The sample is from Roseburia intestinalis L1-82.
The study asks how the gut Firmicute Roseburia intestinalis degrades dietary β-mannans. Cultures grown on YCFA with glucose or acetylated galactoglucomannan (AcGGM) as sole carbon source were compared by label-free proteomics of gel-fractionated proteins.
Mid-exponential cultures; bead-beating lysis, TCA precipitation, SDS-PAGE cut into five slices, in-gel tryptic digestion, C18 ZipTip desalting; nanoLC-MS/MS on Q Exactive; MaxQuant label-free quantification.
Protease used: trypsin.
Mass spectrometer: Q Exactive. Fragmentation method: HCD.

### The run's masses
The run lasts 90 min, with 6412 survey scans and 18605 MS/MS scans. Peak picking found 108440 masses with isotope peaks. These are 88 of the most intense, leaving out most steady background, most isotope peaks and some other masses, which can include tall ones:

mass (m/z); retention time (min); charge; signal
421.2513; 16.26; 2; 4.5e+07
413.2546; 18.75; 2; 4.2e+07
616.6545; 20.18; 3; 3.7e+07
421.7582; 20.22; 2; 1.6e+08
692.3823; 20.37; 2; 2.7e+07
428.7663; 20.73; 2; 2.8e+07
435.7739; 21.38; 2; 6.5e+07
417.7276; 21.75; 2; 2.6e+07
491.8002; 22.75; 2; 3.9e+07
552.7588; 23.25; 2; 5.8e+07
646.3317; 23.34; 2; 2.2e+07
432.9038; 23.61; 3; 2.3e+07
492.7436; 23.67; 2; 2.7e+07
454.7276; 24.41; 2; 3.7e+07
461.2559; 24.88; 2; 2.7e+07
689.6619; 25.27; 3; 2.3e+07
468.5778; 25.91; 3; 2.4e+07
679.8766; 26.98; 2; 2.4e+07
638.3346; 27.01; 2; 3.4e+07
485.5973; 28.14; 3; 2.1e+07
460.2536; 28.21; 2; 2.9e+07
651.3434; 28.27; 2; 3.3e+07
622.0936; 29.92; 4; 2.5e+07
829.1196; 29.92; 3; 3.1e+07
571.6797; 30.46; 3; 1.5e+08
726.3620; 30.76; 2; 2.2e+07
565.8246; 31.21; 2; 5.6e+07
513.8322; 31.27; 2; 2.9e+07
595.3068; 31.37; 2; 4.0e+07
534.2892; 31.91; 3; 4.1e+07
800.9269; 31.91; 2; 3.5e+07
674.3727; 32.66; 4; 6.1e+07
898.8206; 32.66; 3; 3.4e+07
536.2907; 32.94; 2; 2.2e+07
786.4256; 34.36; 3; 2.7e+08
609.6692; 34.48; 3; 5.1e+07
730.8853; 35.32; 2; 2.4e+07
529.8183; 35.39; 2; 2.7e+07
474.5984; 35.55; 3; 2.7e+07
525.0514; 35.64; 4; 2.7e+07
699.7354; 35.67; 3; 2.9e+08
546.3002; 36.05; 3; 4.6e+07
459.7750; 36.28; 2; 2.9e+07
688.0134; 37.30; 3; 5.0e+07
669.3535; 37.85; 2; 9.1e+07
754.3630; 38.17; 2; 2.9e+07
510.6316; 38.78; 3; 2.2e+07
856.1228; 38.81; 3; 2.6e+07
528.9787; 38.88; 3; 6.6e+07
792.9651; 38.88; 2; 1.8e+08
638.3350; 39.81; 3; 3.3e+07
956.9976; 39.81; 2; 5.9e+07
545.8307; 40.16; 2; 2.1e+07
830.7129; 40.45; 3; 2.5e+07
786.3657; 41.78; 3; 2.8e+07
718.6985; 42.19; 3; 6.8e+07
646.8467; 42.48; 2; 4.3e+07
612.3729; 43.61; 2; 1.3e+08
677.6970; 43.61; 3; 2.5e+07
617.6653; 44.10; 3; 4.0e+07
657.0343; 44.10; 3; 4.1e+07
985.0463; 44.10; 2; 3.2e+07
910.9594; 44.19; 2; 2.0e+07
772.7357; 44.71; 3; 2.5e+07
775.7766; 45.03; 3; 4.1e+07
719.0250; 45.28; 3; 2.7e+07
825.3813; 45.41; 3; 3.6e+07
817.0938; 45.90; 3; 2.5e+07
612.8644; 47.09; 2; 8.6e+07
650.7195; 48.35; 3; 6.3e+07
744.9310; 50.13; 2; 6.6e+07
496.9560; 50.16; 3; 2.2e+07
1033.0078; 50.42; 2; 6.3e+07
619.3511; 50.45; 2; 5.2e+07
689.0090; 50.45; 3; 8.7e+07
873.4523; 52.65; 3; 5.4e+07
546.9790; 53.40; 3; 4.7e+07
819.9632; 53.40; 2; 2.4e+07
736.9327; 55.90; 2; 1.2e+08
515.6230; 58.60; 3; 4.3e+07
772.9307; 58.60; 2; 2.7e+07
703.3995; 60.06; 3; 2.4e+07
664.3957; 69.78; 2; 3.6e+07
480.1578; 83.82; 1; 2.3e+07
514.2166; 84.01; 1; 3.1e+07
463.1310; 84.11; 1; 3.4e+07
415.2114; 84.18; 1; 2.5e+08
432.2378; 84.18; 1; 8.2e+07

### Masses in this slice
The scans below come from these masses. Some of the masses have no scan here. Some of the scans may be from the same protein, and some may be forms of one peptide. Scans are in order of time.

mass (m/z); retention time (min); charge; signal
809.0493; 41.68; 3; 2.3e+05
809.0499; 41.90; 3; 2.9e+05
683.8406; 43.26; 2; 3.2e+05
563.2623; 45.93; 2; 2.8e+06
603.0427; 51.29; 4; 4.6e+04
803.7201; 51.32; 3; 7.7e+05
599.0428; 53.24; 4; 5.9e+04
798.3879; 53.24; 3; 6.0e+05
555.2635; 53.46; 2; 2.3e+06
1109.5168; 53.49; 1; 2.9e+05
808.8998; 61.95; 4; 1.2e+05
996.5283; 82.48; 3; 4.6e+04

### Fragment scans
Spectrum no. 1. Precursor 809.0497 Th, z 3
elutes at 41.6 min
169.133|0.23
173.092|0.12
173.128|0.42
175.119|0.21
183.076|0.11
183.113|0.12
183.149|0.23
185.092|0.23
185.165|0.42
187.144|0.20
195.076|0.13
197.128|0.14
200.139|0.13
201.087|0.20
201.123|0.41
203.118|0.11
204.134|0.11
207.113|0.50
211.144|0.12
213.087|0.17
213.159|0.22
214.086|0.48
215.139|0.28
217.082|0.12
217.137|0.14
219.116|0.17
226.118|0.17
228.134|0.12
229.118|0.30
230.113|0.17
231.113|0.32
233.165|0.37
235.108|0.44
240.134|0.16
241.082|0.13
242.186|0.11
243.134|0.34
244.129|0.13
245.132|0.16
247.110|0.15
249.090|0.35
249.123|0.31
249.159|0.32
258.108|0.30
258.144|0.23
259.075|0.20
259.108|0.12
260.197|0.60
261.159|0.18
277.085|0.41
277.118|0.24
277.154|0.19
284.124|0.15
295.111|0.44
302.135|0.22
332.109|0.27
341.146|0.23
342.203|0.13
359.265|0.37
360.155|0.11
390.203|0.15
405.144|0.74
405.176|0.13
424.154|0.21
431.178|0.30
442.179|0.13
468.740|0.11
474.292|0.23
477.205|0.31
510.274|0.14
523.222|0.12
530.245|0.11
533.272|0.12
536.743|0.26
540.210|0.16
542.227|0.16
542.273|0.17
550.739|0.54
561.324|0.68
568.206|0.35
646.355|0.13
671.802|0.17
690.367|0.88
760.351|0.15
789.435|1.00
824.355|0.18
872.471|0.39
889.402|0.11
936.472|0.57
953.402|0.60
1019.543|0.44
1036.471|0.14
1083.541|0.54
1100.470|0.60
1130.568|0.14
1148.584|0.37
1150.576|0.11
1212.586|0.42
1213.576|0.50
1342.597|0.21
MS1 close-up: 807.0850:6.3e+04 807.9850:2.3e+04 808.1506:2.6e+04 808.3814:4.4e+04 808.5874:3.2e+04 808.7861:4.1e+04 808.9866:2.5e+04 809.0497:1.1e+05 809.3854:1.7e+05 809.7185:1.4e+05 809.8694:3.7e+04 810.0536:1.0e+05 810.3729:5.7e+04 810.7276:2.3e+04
Ranked matches:
#1 M(ox)EQYKQEFIEFM(ox)VESDVLK (0.99)
From: Orotate phosphoribosyltransferase (pyrE, C7G737)
Peak annotations: {"260.197": "y(2)", "359.265": "y(3)", "474.292": "y(4)", "561.324": "y(5)", "690.367": "y(6)", "789.435": "y(7)", "936.472": "y(8)", "468.740": "y(8)^2", "1083.541": "y(9)", "542.273": "y(9)^2", "1212.586": "y(10)", "277.085": "b(2)", "405.144": "b(3)", "568.206": "b(4)", "824.355": "b(6)", "953.402": "b(7)", "477.205": "b(7)^2", "1100.470": "b(8)", "550.739": "b(8)^2", "1342.597": "b(10)", "671.802": "b(10)^2", "242.186": "y(2)-H2O", "872.471": "y(8)-CH4SO", "1019.543": "y(9)-CH4SO", "510.274": "y(9)-CH4SO^2", "533.272": "y(9)-H2O^2", "1148.584": "y(10)-CH4SO", "213.087": "b(2)-CH4SO", "259.075": "b(2)-H2O", "341.146": "b(3)-CH4SO", "889.402": "b(7)-CH4SO", "1036.471": "b(8)-CH4SO", "542.227": "b(8)-NH3^2", "249.090": "a(2)", "540.210": "a(4)", "185.165": "int VL-CO", "201.123": "int VE-CO", "213.159": "int VL", "215.139": "int IE-CO", "217.082": "int ES", "219.116": "int M(ox)V-CO", "229.118": "int VE", "230.113": "int EQ-CO", "233.165": "int FI-CO", "243.134": "int IE", "247.110": "int M(ox)V", "249.123": "int EF-CO", "258.108": "int EQ", "259.108": "int EF-H2O", "261.159": "int FI", "277.118": "int EF", "284.124": "int SDV-H2O", "295.111": "int FM(ox)", "302.135": "int SDV", "332.109": "int ESD", "390.203": "int EFI", "405.176": "int QEF", "424.154": "int EFM(ox)", "431.178": "int VESD", "523.222": "int EFM(ox)V"}

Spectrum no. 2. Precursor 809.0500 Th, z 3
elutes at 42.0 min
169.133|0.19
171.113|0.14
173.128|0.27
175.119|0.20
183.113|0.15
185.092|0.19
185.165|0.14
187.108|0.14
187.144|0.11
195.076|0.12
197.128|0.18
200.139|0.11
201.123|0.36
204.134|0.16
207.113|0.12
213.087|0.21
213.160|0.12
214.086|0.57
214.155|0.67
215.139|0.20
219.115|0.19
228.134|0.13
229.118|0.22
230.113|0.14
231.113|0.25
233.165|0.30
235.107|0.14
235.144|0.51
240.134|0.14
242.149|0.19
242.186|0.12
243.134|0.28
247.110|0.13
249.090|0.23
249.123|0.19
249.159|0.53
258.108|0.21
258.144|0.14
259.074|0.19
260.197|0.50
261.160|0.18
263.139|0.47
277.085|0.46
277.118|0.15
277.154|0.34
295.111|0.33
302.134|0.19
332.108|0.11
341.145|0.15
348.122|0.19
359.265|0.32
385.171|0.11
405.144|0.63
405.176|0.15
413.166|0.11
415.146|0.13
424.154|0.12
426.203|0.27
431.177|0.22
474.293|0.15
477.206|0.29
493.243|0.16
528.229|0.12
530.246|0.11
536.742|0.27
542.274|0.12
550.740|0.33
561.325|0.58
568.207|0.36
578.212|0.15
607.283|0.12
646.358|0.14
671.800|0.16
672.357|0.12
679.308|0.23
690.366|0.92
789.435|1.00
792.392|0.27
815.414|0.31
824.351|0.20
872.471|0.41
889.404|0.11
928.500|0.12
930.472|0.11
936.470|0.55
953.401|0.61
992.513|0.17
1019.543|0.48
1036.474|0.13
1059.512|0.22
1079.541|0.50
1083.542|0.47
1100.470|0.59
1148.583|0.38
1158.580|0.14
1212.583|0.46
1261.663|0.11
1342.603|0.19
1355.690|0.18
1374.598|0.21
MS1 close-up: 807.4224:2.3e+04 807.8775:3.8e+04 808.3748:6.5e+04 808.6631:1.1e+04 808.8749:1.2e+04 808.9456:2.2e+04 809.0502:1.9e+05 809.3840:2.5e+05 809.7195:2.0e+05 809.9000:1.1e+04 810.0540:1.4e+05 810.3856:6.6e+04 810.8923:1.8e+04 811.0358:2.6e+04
Same precursor as scan 1 and at about the same time. The peaks in common include scan 1's y(4), y(5), y(6), y(7), y(8), y(9), y(9)^2 and y(10).
Ranked matches:
#1 M(ox)EQYKQEFIEFM(ox)VESDVLK (0.99)
From: Orotate phosphoribosyltransferase (pyrE, C7G737)
Peak annotations: {"260.197": "y(2)", "359.265": "y(3)", "474.293": "y(4)", "561.325": "y(5)", "690.366": "y(6)", "789.435": "y(7)", "936.470": "y(8)", "1083.542": "y(9)", "542.274": "y(9)^2", "1212.583": "y(10)", "277.085": "b(2)", "405.144": "b(3)", "568.207": "b(4)", "953.401": "b(7)", "477.206": "b(7)^2", "1100.470": "b(8)", "550.740": "b(8)^2", "607.283": "b(9)^2", "1342.603": "b(10)", "671.800": "b(10)^2", "242.186": "y(2)-H2O", "672.357": "y(6)-H2O", "872.471": "y(8)-CH4SO", "1019.543": "y(9)-CH4SO", "1148.583": "y(10)-CH4SO", "1261.663": "y(11)-CH4SO", "792.392": "y(13)-H2O^2", "213.087": "b(2)-CH4SO", "259.074": "b(2)-H2O", "341.145": "b(3)-CH4SO", "889.404": "b(7)-CH4SO", "1036.474": "b(8)-CH4SO", "249.090": "a(2)", "302.134": "int SDV", "332.108": "int ESD", "405.176": "int QEF", "424.154": "int EFM(ox)", "431.177": "int VESD"}

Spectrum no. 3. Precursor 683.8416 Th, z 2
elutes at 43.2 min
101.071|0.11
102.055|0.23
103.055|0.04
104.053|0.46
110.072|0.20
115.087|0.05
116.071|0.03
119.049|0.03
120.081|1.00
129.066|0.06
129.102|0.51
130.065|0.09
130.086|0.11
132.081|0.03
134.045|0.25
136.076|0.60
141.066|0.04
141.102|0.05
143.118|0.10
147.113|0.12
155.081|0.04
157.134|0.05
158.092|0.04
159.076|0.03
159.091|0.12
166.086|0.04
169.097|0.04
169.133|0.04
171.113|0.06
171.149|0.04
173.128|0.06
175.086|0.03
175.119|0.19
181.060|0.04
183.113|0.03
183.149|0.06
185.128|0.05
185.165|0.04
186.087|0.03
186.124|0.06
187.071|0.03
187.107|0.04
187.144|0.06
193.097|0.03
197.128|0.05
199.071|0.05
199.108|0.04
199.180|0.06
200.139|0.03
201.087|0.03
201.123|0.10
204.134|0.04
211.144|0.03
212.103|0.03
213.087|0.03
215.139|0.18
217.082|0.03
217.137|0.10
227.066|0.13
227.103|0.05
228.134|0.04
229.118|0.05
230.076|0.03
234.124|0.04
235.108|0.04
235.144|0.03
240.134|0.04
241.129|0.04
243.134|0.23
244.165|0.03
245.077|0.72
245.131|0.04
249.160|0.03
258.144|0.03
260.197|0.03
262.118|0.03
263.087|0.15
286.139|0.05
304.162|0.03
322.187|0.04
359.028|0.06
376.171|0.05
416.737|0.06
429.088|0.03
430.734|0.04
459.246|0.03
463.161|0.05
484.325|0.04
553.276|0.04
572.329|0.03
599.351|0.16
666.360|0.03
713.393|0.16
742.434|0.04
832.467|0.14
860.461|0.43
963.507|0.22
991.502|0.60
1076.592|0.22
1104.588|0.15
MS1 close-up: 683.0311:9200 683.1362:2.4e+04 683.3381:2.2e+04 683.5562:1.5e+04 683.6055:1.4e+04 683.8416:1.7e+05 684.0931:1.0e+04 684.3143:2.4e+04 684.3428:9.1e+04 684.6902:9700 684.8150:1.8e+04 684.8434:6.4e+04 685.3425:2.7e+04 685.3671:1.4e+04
Ranked matches:
#1 TRLIDNFMIED (0.99)
From: Pantothenate synthetase (panC, C7GCJ0)
Peak annotations: {"134.045": "y(1)", "263.087": "y(2)", "376.171": "y(3)", "484.325": "b(4)", "599.351": "b(5)", "713.393": "b(6)", "860.461": "b(7)", "430.734": "b(7)^2", "991.502": "b(8)", "1104.588": "b(9)", "245.077": "y(2)-H2O", "241.129": "b(2)-NH3", "832.467": "a(7)", "963.507": "a(8)", "1076.592": "a(9)", "201.123": "int ID-CO", "215.139": "int IE-CO", "217.137": "int MI-CO", "229.118": "int ID", "230.076": "int DN", "234.124": "int NF-CO", "243.134": "int IE", "245.131": "int MI", "262.118": "int NF", "102.055": "Imm-E", "104.053": "Imm-M", "120.081": "Imm-F"}

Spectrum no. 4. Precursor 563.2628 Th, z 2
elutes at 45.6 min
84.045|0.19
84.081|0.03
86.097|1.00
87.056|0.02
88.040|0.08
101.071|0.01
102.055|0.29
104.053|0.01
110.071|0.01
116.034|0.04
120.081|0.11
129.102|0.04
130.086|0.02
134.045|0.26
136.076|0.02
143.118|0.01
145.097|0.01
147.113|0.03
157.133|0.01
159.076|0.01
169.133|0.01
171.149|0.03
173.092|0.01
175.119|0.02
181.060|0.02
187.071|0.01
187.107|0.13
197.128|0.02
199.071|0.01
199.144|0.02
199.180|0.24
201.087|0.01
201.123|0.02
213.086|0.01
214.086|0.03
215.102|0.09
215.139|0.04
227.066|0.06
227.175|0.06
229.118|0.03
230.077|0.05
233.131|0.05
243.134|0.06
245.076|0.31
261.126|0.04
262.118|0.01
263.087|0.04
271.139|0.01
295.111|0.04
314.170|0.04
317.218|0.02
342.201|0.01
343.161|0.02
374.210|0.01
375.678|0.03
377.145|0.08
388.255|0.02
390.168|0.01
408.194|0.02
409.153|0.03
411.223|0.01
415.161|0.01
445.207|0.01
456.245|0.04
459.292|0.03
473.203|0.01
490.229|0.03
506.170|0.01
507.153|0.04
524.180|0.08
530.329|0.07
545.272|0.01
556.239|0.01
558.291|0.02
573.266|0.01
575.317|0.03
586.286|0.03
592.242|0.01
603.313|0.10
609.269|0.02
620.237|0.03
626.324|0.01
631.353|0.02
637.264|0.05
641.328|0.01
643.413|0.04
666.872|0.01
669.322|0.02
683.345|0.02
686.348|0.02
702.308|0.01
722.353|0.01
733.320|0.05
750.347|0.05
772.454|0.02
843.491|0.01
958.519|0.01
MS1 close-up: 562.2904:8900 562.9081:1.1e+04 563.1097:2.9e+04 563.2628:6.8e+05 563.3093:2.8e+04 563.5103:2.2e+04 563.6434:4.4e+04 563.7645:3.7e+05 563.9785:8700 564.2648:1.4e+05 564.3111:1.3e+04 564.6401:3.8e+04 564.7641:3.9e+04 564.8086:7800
Compared with scan 3, the neutral mass is about 241.16 Da lighter. The peaks in common include scan 3's y(1) and y(2). Shifted by that mass: that scan's b(8) to 750.347 (b(6) here).
Ranked matches:
#1 LIDNFM(ox)IED (0.99)
From: Pantothenate synthetase (panC, C7GCJ0)
Peak annotations: {"134.045": "y(1)", "263.087": "y(2)", "227.175": "b(2)", "342.201": "b(3)", "456.245": "b(4)", "603.313": "b(5)", "750.347": "b(6)", "116.034": "y(1)-H2O", "245.076": "y(2)-H2O", "586.286": "b(5)-NH3", "686.348": "b(6)-CH4SO", "733.320": "b(6)-NH3", "199.180": "a(2)", "575.317": "a(5)", "722.353": "a(6)", "201.123": "int ID-CO", "215.139": "int IE-CO", "229.118": "int ID", "230.077": "int DN", "233.131": "int M(ox)I-CO", "243.134": "int IE", "261.126": "int M(ox)I", "262.118": "int NF", "295.111": "int FM(ox)", "343.161": "int IDN", "377.145": "int DNF", "390.168": "int M(ox)IE", "408.194": "int FM(ox)I", "409.153": "int NFM(ox)", "490.229": "int IDNF", "524.180": "int DNFM(ox)", "84.045": "Imm-E-H2O", "86.097": "Imm-L/I", "87.056": "Imm-N", "88.040": "Imm-D", "102.055": "Imm-E", "104.053": "Imm-M", "120.081": "Imm-F"}

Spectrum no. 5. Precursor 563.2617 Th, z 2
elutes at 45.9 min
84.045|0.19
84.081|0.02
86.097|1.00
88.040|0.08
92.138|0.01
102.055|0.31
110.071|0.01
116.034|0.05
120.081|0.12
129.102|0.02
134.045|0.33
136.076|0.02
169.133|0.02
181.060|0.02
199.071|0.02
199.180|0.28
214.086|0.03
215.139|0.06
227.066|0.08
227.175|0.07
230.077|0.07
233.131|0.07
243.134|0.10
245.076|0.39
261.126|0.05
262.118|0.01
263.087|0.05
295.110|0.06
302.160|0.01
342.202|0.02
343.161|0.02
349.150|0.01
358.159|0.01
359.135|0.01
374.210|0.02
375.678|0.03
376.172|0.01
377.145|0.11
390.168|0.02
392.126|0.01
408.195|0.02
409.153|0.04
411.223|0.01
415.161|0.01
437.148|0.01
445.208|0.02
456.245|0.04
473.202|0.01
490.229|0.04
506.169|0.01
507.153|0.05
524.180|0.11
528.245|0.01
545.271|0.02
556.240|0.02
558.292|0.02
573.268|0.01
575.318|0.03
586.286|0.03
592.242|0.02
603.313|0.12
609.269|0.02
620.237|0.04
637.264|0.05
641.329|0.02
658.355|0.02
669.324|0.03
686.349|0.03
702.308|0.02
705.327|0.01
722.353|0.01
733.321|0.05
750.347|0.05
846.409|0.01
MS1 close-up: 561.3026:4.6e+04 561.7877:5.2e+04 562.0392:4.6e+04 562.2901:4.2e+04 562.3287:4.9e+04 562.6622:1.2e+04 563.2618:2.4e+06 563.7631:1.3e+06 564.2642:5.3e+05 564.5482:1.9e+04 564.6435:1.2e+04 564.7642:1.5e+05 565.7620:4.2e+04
Same precursor as scan 4 and at about the same time. Shared peaks include scan 4's b(2), b(3), b(4), b(5), b(6), y(1) and y(2).
Ranked matches:
#1 LIDNFM(ox)IED (0.99)
From: Pantothenate synthetase (panC, C7GCJ0)
Peak annotations: {"134.045": "y(1)", "263.087": "y(2)", "376.172": "y(3)", "227.175": "b(2)", "342.202": "b(3)", "456.245": "b(4)", "603.313": "b(5)", "750.347": "b(6)", "116.034": "y(1)-H2O", "245.076": "y(2)-H2O", "358.159": "y(3)-H2O", "586.286": "b(5)-NH3", "686.349": "b(6)-CH4SO", "733.321": "b(6)-NH3", "846.409": "b(7)-NH3", "199.180": "a(2)", "575.318": "a(5)", "722.353": "a(6)", "215.139": "int IE-CO", "230.077": "int DN", "233.131": "int M(ox)I-CO", "243.134": "int IE", "261.126": "int M(ox)I", "262.118": "int NF", "295.110": "int FM(ox)", "343.161": "int IDN", "377.145": "int DNF", "390.168": "int M(ox)IE", "408.195": "int FM(ox)I", "409.153": "int NFM(ox)", "490.229": "int IDNF", "524.180": "int DNFM(ox)", "84.045": "Imm-E-H2O", "86.097": "Imm-L/I", "88.040": "Imm-D", "102.055": "Imm-E", "120.081": "Imm-F"}

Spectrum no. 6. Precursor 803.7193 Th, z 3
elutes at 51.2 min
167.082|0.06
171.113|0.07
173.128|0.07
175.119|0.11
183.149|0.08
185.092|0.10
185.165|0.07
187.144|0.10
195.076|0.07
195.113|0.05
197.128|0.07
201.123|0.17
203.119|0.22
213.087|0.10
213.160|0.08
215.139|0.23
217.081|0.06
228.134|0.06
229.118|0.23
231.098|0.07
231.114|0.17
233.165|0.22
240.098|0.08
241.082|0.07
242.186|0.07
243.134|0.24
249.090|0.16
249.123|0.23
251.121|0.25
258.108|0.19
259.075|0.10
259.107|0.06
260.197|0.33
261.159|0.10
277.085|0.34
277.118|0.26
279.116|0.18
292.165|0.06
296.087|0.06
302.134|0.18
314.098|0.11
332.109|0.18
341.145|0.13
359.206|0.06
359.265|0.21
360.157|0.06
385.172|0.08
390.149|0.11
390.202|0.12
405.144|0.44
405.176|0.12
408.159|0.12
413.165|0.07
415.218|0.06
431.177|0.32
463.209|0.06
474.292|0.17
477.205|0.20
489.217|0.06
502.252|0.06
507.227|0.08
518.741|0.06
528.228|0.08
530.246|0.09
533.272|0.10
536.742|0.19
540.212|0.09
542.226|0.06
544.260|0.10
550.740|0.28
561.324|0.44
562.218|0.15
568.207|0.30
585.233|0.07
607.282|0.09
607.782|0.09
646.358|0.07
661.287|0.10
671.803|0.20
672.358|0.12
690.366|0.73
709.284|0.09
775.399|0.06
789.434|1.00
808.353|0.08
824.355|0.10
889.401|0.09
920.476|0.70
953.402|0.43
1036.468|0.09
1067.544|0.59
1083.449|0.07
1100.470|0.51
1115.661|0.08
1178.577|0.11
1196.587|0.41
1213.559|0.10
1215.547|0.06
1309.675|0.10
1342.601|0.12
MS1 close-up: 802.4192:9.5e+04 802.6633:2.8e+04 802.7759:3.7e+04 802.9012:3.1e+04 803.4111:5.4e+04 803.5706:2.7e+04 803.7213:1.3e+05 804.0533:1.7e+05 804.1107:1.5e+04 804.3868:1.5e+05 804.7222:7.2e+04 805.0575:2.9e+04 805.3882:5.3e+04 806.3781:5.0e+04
Relative to scan 1, the neutral mass is about 15.99 Da lighter. The peaks in common include that scan's b(10), b(10)^2, y(2), y(3), y(4), y(5), y(6) and y(7). Shifted by that mass: that scan's y(8) to 920.476, y(9) to 1067.544, y(10) to 1196.587.
Ranked matches:
#1 M(ox)EQYKQEFIEFMVESDVLK (0.99)
From: Orotate phosphoribosyltransferase (pyrE, C7G737)
Peak annotations: {"260.197": "y(2)", "359.265": "y(3)", "474.292": "y(4)", "561.324": "y(5)", "690.366": "y(6)", "789.434": "y(7)", "920.476": "y(8)", "1067.544": "y(9)", "1196.587": "y(10)", "1309.675": "y(11)", "277.085": "b(2)", "405.144": "b(3)", "568.207": "b(4)", "824.355": "b(6)", "953.402": "b(7)", "477.205": "b(7)^2", "1100.470": "b(8)", "550.740": "b(8)^2", "1213.559": "b(9)", "607.282": "b(9)^2", "1342.601": "b(10)", "671.803": "b(10)^2", "242.186": "y(2)-H2O", "672.358": "y(6)-H2O", "1178.577": "y(10)-H2O", "213.087": "b(2)-CH4SO", "259.075": "b(2)-H2O", "341.145": "b(3)-CH4SO", "889.401": "b(7)-CH4SO", "1036.468": "b(8)-CH4SO", "1083.449": "b(8)-NH3", "542.226": "b(8)-NH3^2", "249.090": "a(2)", "540.212": "a(4)", "185.165": "int VL-CO", "201.123": "int VE-CO", "213.160": "int VL", "215.139": "int IE-CO", "217.081": "int ES", "229.118": "int VE", "233.165": "int FI-CO", "240.098": "int EQ-H2O", "243.134": "int IE", "249.123": "int EF-CO", "251.121": "int FM-CO", "258.108": "int EQ", "259.107": "int EF-H2O", "261.159": "int FI", "277.118": "int EF", "279.116": "int FM", "292.165": "int YK", "302.134": "int SDV", "314.098": "int ESD-H2O", "332.109": "int ESD", "360.157": "int MVE", "390.149": "int EFM-H2O", "390.202": "int EFI", "405.176": "int QEF", "408.159": "int EFM", "415.218": "int SDVL", "431.177": "int VESD", "507.227": "int EFMV", "533.272": "int KQEF", "607.782": "b(9)^2 13C"}

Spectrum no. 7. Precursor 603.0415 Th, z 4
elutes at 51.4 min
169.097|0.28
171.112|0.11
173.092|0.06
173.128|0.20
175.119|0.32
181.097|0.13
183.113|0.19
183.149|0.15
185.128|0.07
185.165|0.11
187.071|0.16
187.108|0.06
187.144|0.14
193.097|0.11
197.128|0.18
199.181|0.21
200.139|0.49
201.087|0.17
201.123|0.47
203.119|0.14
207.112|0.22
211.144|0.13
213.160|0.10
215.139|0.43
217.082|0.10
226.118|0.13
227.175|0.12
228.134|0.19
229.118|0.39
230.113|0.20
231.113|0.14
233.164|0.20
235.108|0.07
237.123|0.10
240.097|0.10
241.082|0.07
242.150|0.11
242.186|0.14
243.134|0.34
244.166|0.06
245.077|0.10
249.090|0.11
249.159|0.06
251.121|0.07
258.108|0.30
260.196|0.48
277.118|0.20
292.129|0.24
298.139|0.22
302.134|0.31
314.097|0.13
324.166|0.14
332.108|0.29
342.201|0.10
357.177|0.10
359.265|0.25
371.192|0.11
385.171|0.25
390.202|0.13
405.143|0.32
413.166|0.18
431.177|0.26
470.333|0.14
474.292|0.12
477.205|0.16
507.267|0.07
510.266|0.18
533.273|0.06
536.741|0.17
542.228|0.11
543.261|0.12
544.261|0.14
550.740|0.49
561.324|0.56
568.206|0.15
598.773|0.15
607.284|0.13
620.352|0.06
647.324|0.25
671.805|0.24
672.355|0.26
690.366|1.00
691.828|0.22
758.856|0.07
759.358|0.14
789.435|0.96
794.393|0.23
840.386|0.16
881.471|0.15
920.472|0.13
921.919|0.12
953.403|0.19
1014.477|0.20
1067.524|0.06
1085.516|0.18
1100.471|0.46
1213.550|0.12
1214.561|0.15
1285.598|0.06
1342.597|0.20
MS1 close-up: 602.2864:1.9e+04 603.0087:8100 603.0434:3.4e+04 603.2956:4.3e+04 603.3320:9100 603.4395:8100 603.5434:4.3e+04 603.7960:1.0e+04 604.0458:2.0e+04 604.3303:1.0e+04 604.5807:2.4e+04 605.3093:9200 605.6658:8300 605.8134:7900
Same neutral mass as scan 6, at another charge and at about the same time. The peaks in common include that scan's b(10)^2, y(2), y(3), y(4), y(5), y(6), y(7) and y(8).
Ranked matches:
#1 M(ox)EQYKQEFIEFMVESDVLK (0.99)
From: Orotate phosphoribosyltransferase (pyrE, C7G737)
Peak annotations: {"260.196": "y(2)", "359.265": "y(3)", "474.292": "y(4)", "561.324": "y(5)", "690.366": "y(6)", "789.435": "y(7)", "920.472": "y(8)", "405.143": "b(3)", "568.206": "b(4)", "953.403": "b(7)", "477.205": "b(7)^2", "1100.471": "b(8)", "550.740": "b(8)^2", "1213.550": "b(9)", "607.284": "b(9)^2", "1342.597": "b(10)", "671.805": "b(10)^2", "242.186": "y(2)-H2O", "672.355": "y(6)-H2O", "542.228": "b(8)-NH3^2", "249.090": "a(2)", "302.134": "int SDV", "314.097": "int ESD-H2O", "332.108": "int ESD", "390.202": "int EFI", "431.177": "int VESD", "533.273": "int KQEF", "1214.561": "b(9) 13C"}

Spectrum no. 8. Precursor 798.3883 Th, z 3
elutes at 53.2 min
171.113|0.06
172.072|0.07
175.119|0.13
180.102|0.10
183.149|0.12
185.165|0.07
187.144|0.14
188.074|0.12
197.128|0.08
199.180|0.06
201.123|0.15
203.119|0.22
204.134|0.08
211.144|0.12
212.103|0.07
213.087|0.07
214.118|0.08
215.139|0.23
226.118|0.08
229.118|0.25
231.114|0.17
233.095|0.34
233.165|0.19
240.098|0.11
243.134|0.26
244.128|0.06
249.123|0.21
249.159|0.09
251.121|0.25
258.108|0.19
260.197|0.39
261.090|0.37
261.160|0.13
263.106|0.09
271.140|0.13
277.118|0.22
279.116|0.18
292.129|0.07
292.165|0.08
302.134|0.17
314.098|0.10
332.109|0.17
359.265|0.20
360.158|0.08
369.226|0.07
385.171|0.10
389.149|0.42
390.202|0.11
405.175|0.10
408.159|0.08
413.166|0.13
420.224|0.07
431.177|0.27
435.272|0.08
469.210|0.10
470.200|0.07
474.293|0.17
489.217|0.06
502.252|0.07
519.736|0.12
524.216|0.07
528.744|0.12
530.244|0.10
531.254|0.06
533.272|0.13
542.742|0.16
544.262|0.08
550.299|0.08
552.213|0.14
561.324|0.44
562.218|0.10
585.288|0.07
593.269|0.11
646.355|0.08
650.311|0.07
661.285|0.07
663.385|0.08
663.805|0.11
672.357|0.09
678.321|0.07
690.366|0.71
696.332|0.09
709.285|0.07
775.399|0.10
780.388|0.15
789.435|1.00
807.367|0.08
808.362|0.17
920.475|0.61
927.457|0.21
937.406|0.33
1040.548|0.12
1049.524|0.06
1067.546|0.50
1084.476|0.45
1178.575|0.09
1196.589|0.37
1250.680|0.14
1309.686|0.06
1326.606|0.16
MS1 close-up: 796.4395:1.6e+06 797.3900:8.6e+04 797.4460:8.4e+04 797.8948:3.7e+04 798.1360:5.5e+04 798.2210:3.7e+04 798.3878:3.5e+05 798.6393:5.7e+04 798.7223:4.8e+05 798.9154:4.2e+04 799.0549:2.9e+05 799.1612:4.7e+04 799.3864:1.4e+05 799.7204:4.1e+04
Against scan 6, this peptide measures about 15.99 Da lighter. The peaks in common include that scan's y(3), y(4), y(5), y(6), y(7), y(8), y(9) and y(10). Moved by the same mass: scan 6's b(2) to 261.090, b(3) to 389.149, b(4) to 552.213, b(6) to 808.362, b(7) to 937.406.
Ranked matches:
#1 MEQYKQEFIEFMVESDVLK (0.99)
From: Orotate phosphoribosyltransferase (pyrE, C7G737)
Peak annotations: {"260.197": "y(2)", "359.265": "y(3)", "474.293": "y(4)", "561.324": "y(5)", "690.366": "y(6)", "789.435": "y(7)", "920.475": "y(8)", "1067.546": "y(9)", "1196.589": "y(10)", "261.090": "b(2)", "389.149": "b(3)", "552.213": "b(4)", "808.362": "b(6)", "937.406": "b(7)", "469.210": "b(7)^2", "1084.476": "b(8)", "542.742": "b(8)^2", "1326.606": "b(10)", "663.805": "b(10)^2", "672.357": "y(6)-H2O", "1049.524": "y(9)-H2O", "1178.575": "y(10)-H2O", "233.095": "a(2)", "524.216": "a(4)", "201.123": "int VE-CO", "203.119": "int MV-CO", "215.139": "int IE-CO", "229.118": "int VE", "231.114": "int MV", "233.165": "int FI-CO", "240.098": "int EQ-H2O", "243.134": "int IE", "249.123": "int EF-CO", "251.121": "int FM-CO", "258.108": "int EQ", "261.160": "int FI", "277.118": "int EF", "279.116": "int FM", "292.129": "int QY", "292.165": "int YK", "302.134": "int SDV", "314.098": "int ESD-H2O", "332.109": "int ESD", "360.158": "int MVE", "390.202": "int EFI", "405.175": "int QEF", "408.159": "int EFM", "420.224": "int QYK", "431.177": "int VESD", "533.272": "int KQEF"}

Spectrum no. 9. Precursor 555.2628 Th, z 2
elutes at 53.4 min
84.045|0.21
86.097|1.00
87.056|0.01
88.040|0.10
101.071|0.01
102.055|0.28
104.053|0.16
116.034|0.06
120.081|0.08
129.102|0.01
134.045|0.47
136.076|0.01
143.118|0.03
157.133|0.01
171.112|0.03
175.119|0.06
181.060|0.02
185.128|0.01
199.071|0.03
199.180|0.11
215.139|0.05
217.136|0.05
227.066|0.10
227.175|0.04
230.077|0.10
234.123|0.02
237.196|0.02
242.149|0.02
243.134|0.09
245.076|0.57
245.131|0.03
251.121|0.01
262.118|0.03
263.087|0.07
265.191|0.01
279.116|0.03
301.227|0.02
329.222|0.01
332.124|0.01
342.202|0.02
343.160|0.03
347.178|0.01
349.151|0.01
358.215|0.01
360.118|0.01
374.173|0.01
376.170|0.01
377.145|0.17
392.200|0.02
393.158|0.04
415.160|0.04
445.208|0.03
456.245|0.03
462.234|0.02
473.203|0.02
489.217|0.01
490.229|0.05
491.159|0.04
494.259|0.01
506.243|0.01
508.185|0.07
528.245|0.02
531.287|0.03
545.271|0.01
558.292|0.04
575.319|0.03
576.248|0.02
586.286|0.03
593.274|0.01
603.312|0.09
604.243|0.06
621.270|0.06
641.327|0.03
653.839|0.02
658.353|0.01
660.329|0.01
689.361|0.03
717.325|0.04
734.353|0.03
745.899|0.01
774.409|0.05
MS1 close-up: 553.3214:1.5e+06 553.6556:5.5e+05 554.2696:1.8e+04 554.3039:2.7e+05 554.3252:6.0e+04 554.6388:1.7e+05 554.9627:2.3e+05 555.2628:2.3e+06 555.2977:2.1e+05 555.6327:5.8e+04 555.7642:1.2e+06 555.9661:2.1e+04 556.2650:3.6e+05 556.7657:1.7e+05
Relative to scan 5, this peptide measures about 16.00 Da lighter. The peaks in common include scan 5's b(2), b(3), b(4), b(5), y(1), y(2) and y(3). Moved by the same mass: scan 5's b(6) to 734.353.
Ranked matches:
#1 LIDNFMIED (0.99)
From: Pantothenate synthetase (panC, C7GCJ0)
Peak annotations: {"134.045": "y(1)", "263.087": "y(2)", "376.170": "y(3)", "227.175": "b(2)", "342.202": "b(3)", "456.245": "b(4)", "603.312": "b(5)", "734.353": "b(6)", "116.034": "y(1)-H2O", "245.076": "y(2)-H2O", "586.286": "b(5)-NH3", "717.325": "b(6)-NH3", "199.180": "a(2)", "575.319": "a(5)", "215.139": "int IE-CO", "217.136": "int MI-CO", "230.077": "int DN", "234.123": "int NF-CO", "243.134": "int IE", "245.131": "int MI", "251.121": "int FM-CO", "262.118": "int NF", "279.116": "int FM", "343.160": "int IDN", "374.173": "int MIE", "377.145": "int DNF", "392.200": "int FMI", "393.158": "int NFM", "490.229": "int IDNF", "506.243": "int NFMI", "508.185": "int DNFM", "84.045": "Imm-E-H2O", "86.097": "Imm-L/I", "87.056": "Imm-N", "88.040": "Imm-D", "102.055": "Imm-E", "104.053": "Imm-M", "120.081": "Imm-F"}

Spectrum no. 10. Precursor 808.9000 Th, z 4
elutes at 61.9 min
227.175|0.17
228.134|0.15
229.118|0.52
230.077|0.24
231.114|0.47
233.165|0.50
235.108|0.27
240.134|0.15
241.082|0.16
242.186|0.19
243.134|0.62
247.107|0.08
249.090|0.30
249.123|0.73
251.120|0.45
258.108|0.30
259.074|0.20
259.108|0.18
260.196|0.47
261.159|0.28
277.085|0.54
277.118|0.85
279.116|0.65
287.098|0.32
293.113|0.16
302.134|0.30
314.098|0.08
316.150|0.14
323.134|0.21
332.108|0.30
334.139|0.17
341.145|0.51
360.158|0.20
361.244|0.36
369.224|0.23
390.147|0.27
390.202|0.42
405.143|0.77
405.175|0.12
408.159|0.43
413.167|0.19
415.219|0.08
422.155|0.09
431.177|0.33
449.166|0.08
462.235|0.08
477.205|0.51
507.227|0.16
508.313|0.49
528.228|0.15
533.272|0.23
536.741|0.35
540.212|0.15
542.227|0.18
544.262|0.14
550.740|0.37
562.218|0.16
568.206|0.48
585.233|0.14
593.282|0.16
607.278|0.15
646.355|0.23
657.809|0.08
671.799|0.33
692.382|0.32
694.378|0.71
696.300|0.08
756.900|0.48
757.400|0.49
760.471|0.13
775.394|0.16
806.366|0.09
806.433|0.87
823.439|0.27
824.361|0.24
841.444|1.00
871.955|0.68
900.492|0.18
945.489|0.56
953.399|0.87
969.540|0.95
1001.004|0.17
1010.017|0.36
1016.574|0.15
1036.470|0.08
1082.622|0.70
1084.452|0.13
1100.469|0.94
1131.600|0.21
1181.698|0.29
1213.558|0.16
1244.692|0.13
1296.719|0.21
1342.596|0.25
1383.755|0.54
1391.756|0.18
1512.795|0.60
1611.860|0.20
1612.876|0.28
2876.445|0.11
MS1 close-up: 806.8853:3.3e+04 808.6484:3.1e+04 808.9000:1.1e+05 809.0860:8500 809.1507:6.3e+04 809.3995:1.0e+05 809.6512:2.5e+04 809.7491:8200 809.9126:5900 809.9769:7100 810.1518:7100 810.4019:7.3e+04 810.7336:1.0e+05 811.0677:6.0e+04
Ranked matches:
#1 M(ox)EQYKQEFIEFMVESDVLKFGEFTLK at M+1 (0.99)
From: Orotate phosphoribosyltransferase (pyrE, C7G737)
Peak annotations: {"260.196": "y(2)", "361.244": "y(3)", "508.313": "y(4)", "694.378": "y(6)", "841.444": "y(7)", "969.540": "y(8)", "1082.622": "y(9)", "1181.698": "y(10)", "1296.719": "y(11)", "1383.755": "y(12)", "692.382": "y(12)^2", "1512.795": "y(13)", "756.900": "y(13)^2", "1611.860": "y(14)", "806.433": "y(14)^2", "871.955": "y(15)^2", "945.489": "y(16)^2", "1010.017": "y(17)^2", "277.085": "b(2)", "405.143": "b(3)", "568.206": "b(4)", "696.300": "b(5)", "824.361": "b(6)", "953.399": "b(7)", "477.205": "b(7)^2", "1100.469": "b(8)", "550.740": "b(8)^2", "1213.558": "b(9)", "607.278": "b(9)^2", "1342.596": "b(10)", "671.799": "b(10)^2", "242.186": "y(2)-H2O", "823.439": "y(7)-H2O", "1001.004": "y(17)-H2O^2", "259.074": "b(2)-H2O", "341.145": "b(3)-CH4SO", "1036.470": "b(8)-CH4SO", "542.227": "b(8)-NH3^2", "249.090": "a(2)", "540.212": "a(4)", "229.118": "int VE", "231.114": "int MV", "233.165": "int FI-CO", "243.134": "int IE", "249.123": "int FT", "251.120": "int FM-CO", "258.108": "int EQ", "259.108": "int EF-H2O", "261.159": "int FI", "277.118": "int EF", "279.116": "int FM", "302.134": "int SDV", "314.098": "int ESD-H2O", "316.150": "int VES", "332.108": "int ESD", "334.139": "int FGE", "360.158": "int MVE", "390.147": "int EFM-H2O", "390.202": "int EFI", "405.175": "int QEF", "408.159": "int EFM", "415.219": "int SDVL", "431.177": "int VESD", "462.235": "int KFGE", "507.227": "int EFMV", "533.272": "int KQEF", "757.400": "y(13)^2 13C", "1612.876": "y(14) 13C"}

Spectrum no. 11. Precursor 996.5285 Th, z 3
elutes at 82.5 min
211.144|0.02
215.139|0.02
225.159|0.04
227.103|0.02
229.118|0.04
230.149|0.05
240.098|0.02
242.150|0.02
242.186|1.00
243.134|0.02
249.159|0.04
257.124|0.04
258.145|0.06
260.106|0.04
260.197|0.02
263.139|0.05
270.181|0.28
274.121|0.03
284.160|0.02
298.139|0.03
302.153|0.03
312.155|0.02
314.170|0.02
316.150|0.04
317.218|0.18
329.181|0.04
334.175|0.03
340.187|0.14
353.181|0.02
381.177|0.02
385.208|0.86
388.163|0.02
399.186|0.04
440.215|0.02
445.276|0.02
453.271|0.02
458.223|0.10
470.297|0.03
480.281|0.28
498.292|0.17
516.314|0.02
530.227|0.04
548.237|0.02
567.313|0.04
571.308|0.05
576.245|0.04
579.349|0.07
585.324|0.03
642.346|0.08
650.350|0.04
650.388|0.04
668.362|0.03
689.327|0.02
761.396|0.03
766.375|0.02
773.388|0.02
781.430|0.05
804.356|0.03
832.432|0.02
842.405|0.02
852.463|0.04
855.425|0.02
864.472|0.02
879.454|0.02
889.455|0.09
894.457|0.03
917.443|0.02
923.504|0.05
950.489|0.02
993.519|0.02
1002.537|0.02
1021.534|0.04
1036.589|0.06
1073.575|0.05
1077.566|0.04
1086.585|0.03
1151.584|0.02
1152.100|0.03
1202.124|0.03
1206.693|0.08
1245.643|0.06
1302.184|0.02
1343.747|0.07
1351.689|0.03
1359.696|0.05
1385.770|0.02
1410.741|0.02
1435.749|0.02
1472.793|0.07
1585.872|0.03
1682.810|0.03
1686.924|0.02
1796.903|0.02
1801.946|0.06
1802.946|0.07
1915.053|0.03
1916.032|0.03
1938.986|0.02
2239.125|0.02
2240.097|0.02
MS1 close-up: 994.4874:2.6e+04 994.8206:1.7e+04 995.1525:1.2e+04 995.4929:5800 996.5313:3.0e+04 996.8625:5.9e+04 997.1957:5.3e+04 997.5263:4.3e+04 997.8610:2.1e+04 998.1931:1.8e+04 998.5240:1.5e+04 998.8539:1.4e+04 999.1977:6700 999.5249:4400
Ranked matches:
#1 (cam)-IVDLSTMQQIDTIEHGILAAMAVYIGK (0.75)
From: Pantothenate synthetase (panC, C7GCJ0), if the peptide is right
Peak annotations: {"317.218": "y(3)", "480.281": "y(4)", "579.349": "y(5)", "650.388": "y(6)", "781.430": "y(7)", "852.463": "y(8)", "923.504": "y(9)", "1036.589": "y(10)", "1206.693": "y(12)", "1343.747": "y(13)", "1472.793": "y(14)", "1585.872": "y(15)", "1686.924": "y(16)", "1801.946": "y(17)", "1915.053": "y(18)", "1202.124": "y(22)^2", "1245.643": "y(23)^2", "1302.184": "y(24)^2", "1359.696": "y(25)^2", "270.181": "b(2)", "385.208": "b(3)", "498.292": "b(4)", "585.324": "b(5)", "1077.566": "y(20)-NH3^2", "567.313": "b(5)-H2O", "668.362": "b(6)-H2O", "242.186": "a(2)", "470.297": "a(4)", "215.139": "int TI", "229.118": "int DL", "242.150": "int QI", "243.134": "int IE", "257.124": "int QQ", "260.106": "int MQ", "263.139": "int VY", "274.121": "int AAM", "298.139": "int DLS-H2O", "302.153": "int MAV", "316.150": "int DLS", "334.175": "int AVY", "388.163": "int MQQ", "458.223": "int QIDT", "1802.946": "y(17) 13C"}

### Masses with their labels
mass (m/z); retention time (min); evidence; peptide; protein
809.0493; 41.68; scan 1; M(ox)EQYKQEFIEFM(ox)VESDVLK; pyrE
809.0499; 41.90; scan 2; M(ox)EQYKQEFIEFM(ox)VESDVLK; pyrE
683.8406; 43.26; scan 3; TRLIDNFMIED; panC
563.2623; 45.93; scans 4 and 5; LIDNFM(ox)IED; panC
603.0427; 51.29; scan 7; M(ox)EQYKQEFIEFMVESDVLK; pyrE
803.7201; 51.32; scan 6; M(ox)EQYKQEFIEFMVESDVLK; pyrE
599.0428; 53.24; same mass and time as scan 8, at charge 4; MEQYKQEFIEFMVESDVLK; pyrE
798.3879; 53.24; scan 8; MEQYKQEFIEFMVESDVLK; pyrE
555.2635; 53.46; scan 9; LIDNFMIED; panC
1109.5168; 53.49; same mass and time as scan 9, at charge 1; LIDNFMIED; panC
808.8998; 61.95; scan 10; M(ox)EQYKQEFIEFMVESDVLKFGEFTLK at M+1; pyrE
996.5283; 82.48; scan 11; (cam)-IVDLSTMQQIDTIEHGILAAMAVYIGK (uncertain); panC, if the peptide is right

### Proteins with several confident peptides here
- Scans 1, 2, 6, 7, 8 and 10: 2 peptides of Orotate phosphoribosyltransferase (pyrE, C7G737). These scans cover residues 37-62 of its 262 residues.
- Scans 3, 4, 5 and 9: 2 peptides of Pantothenate synthetase (panC, C7GCJ0). These scans cover residues 271-281 of its 281 residues. Scan 11 may belong here too.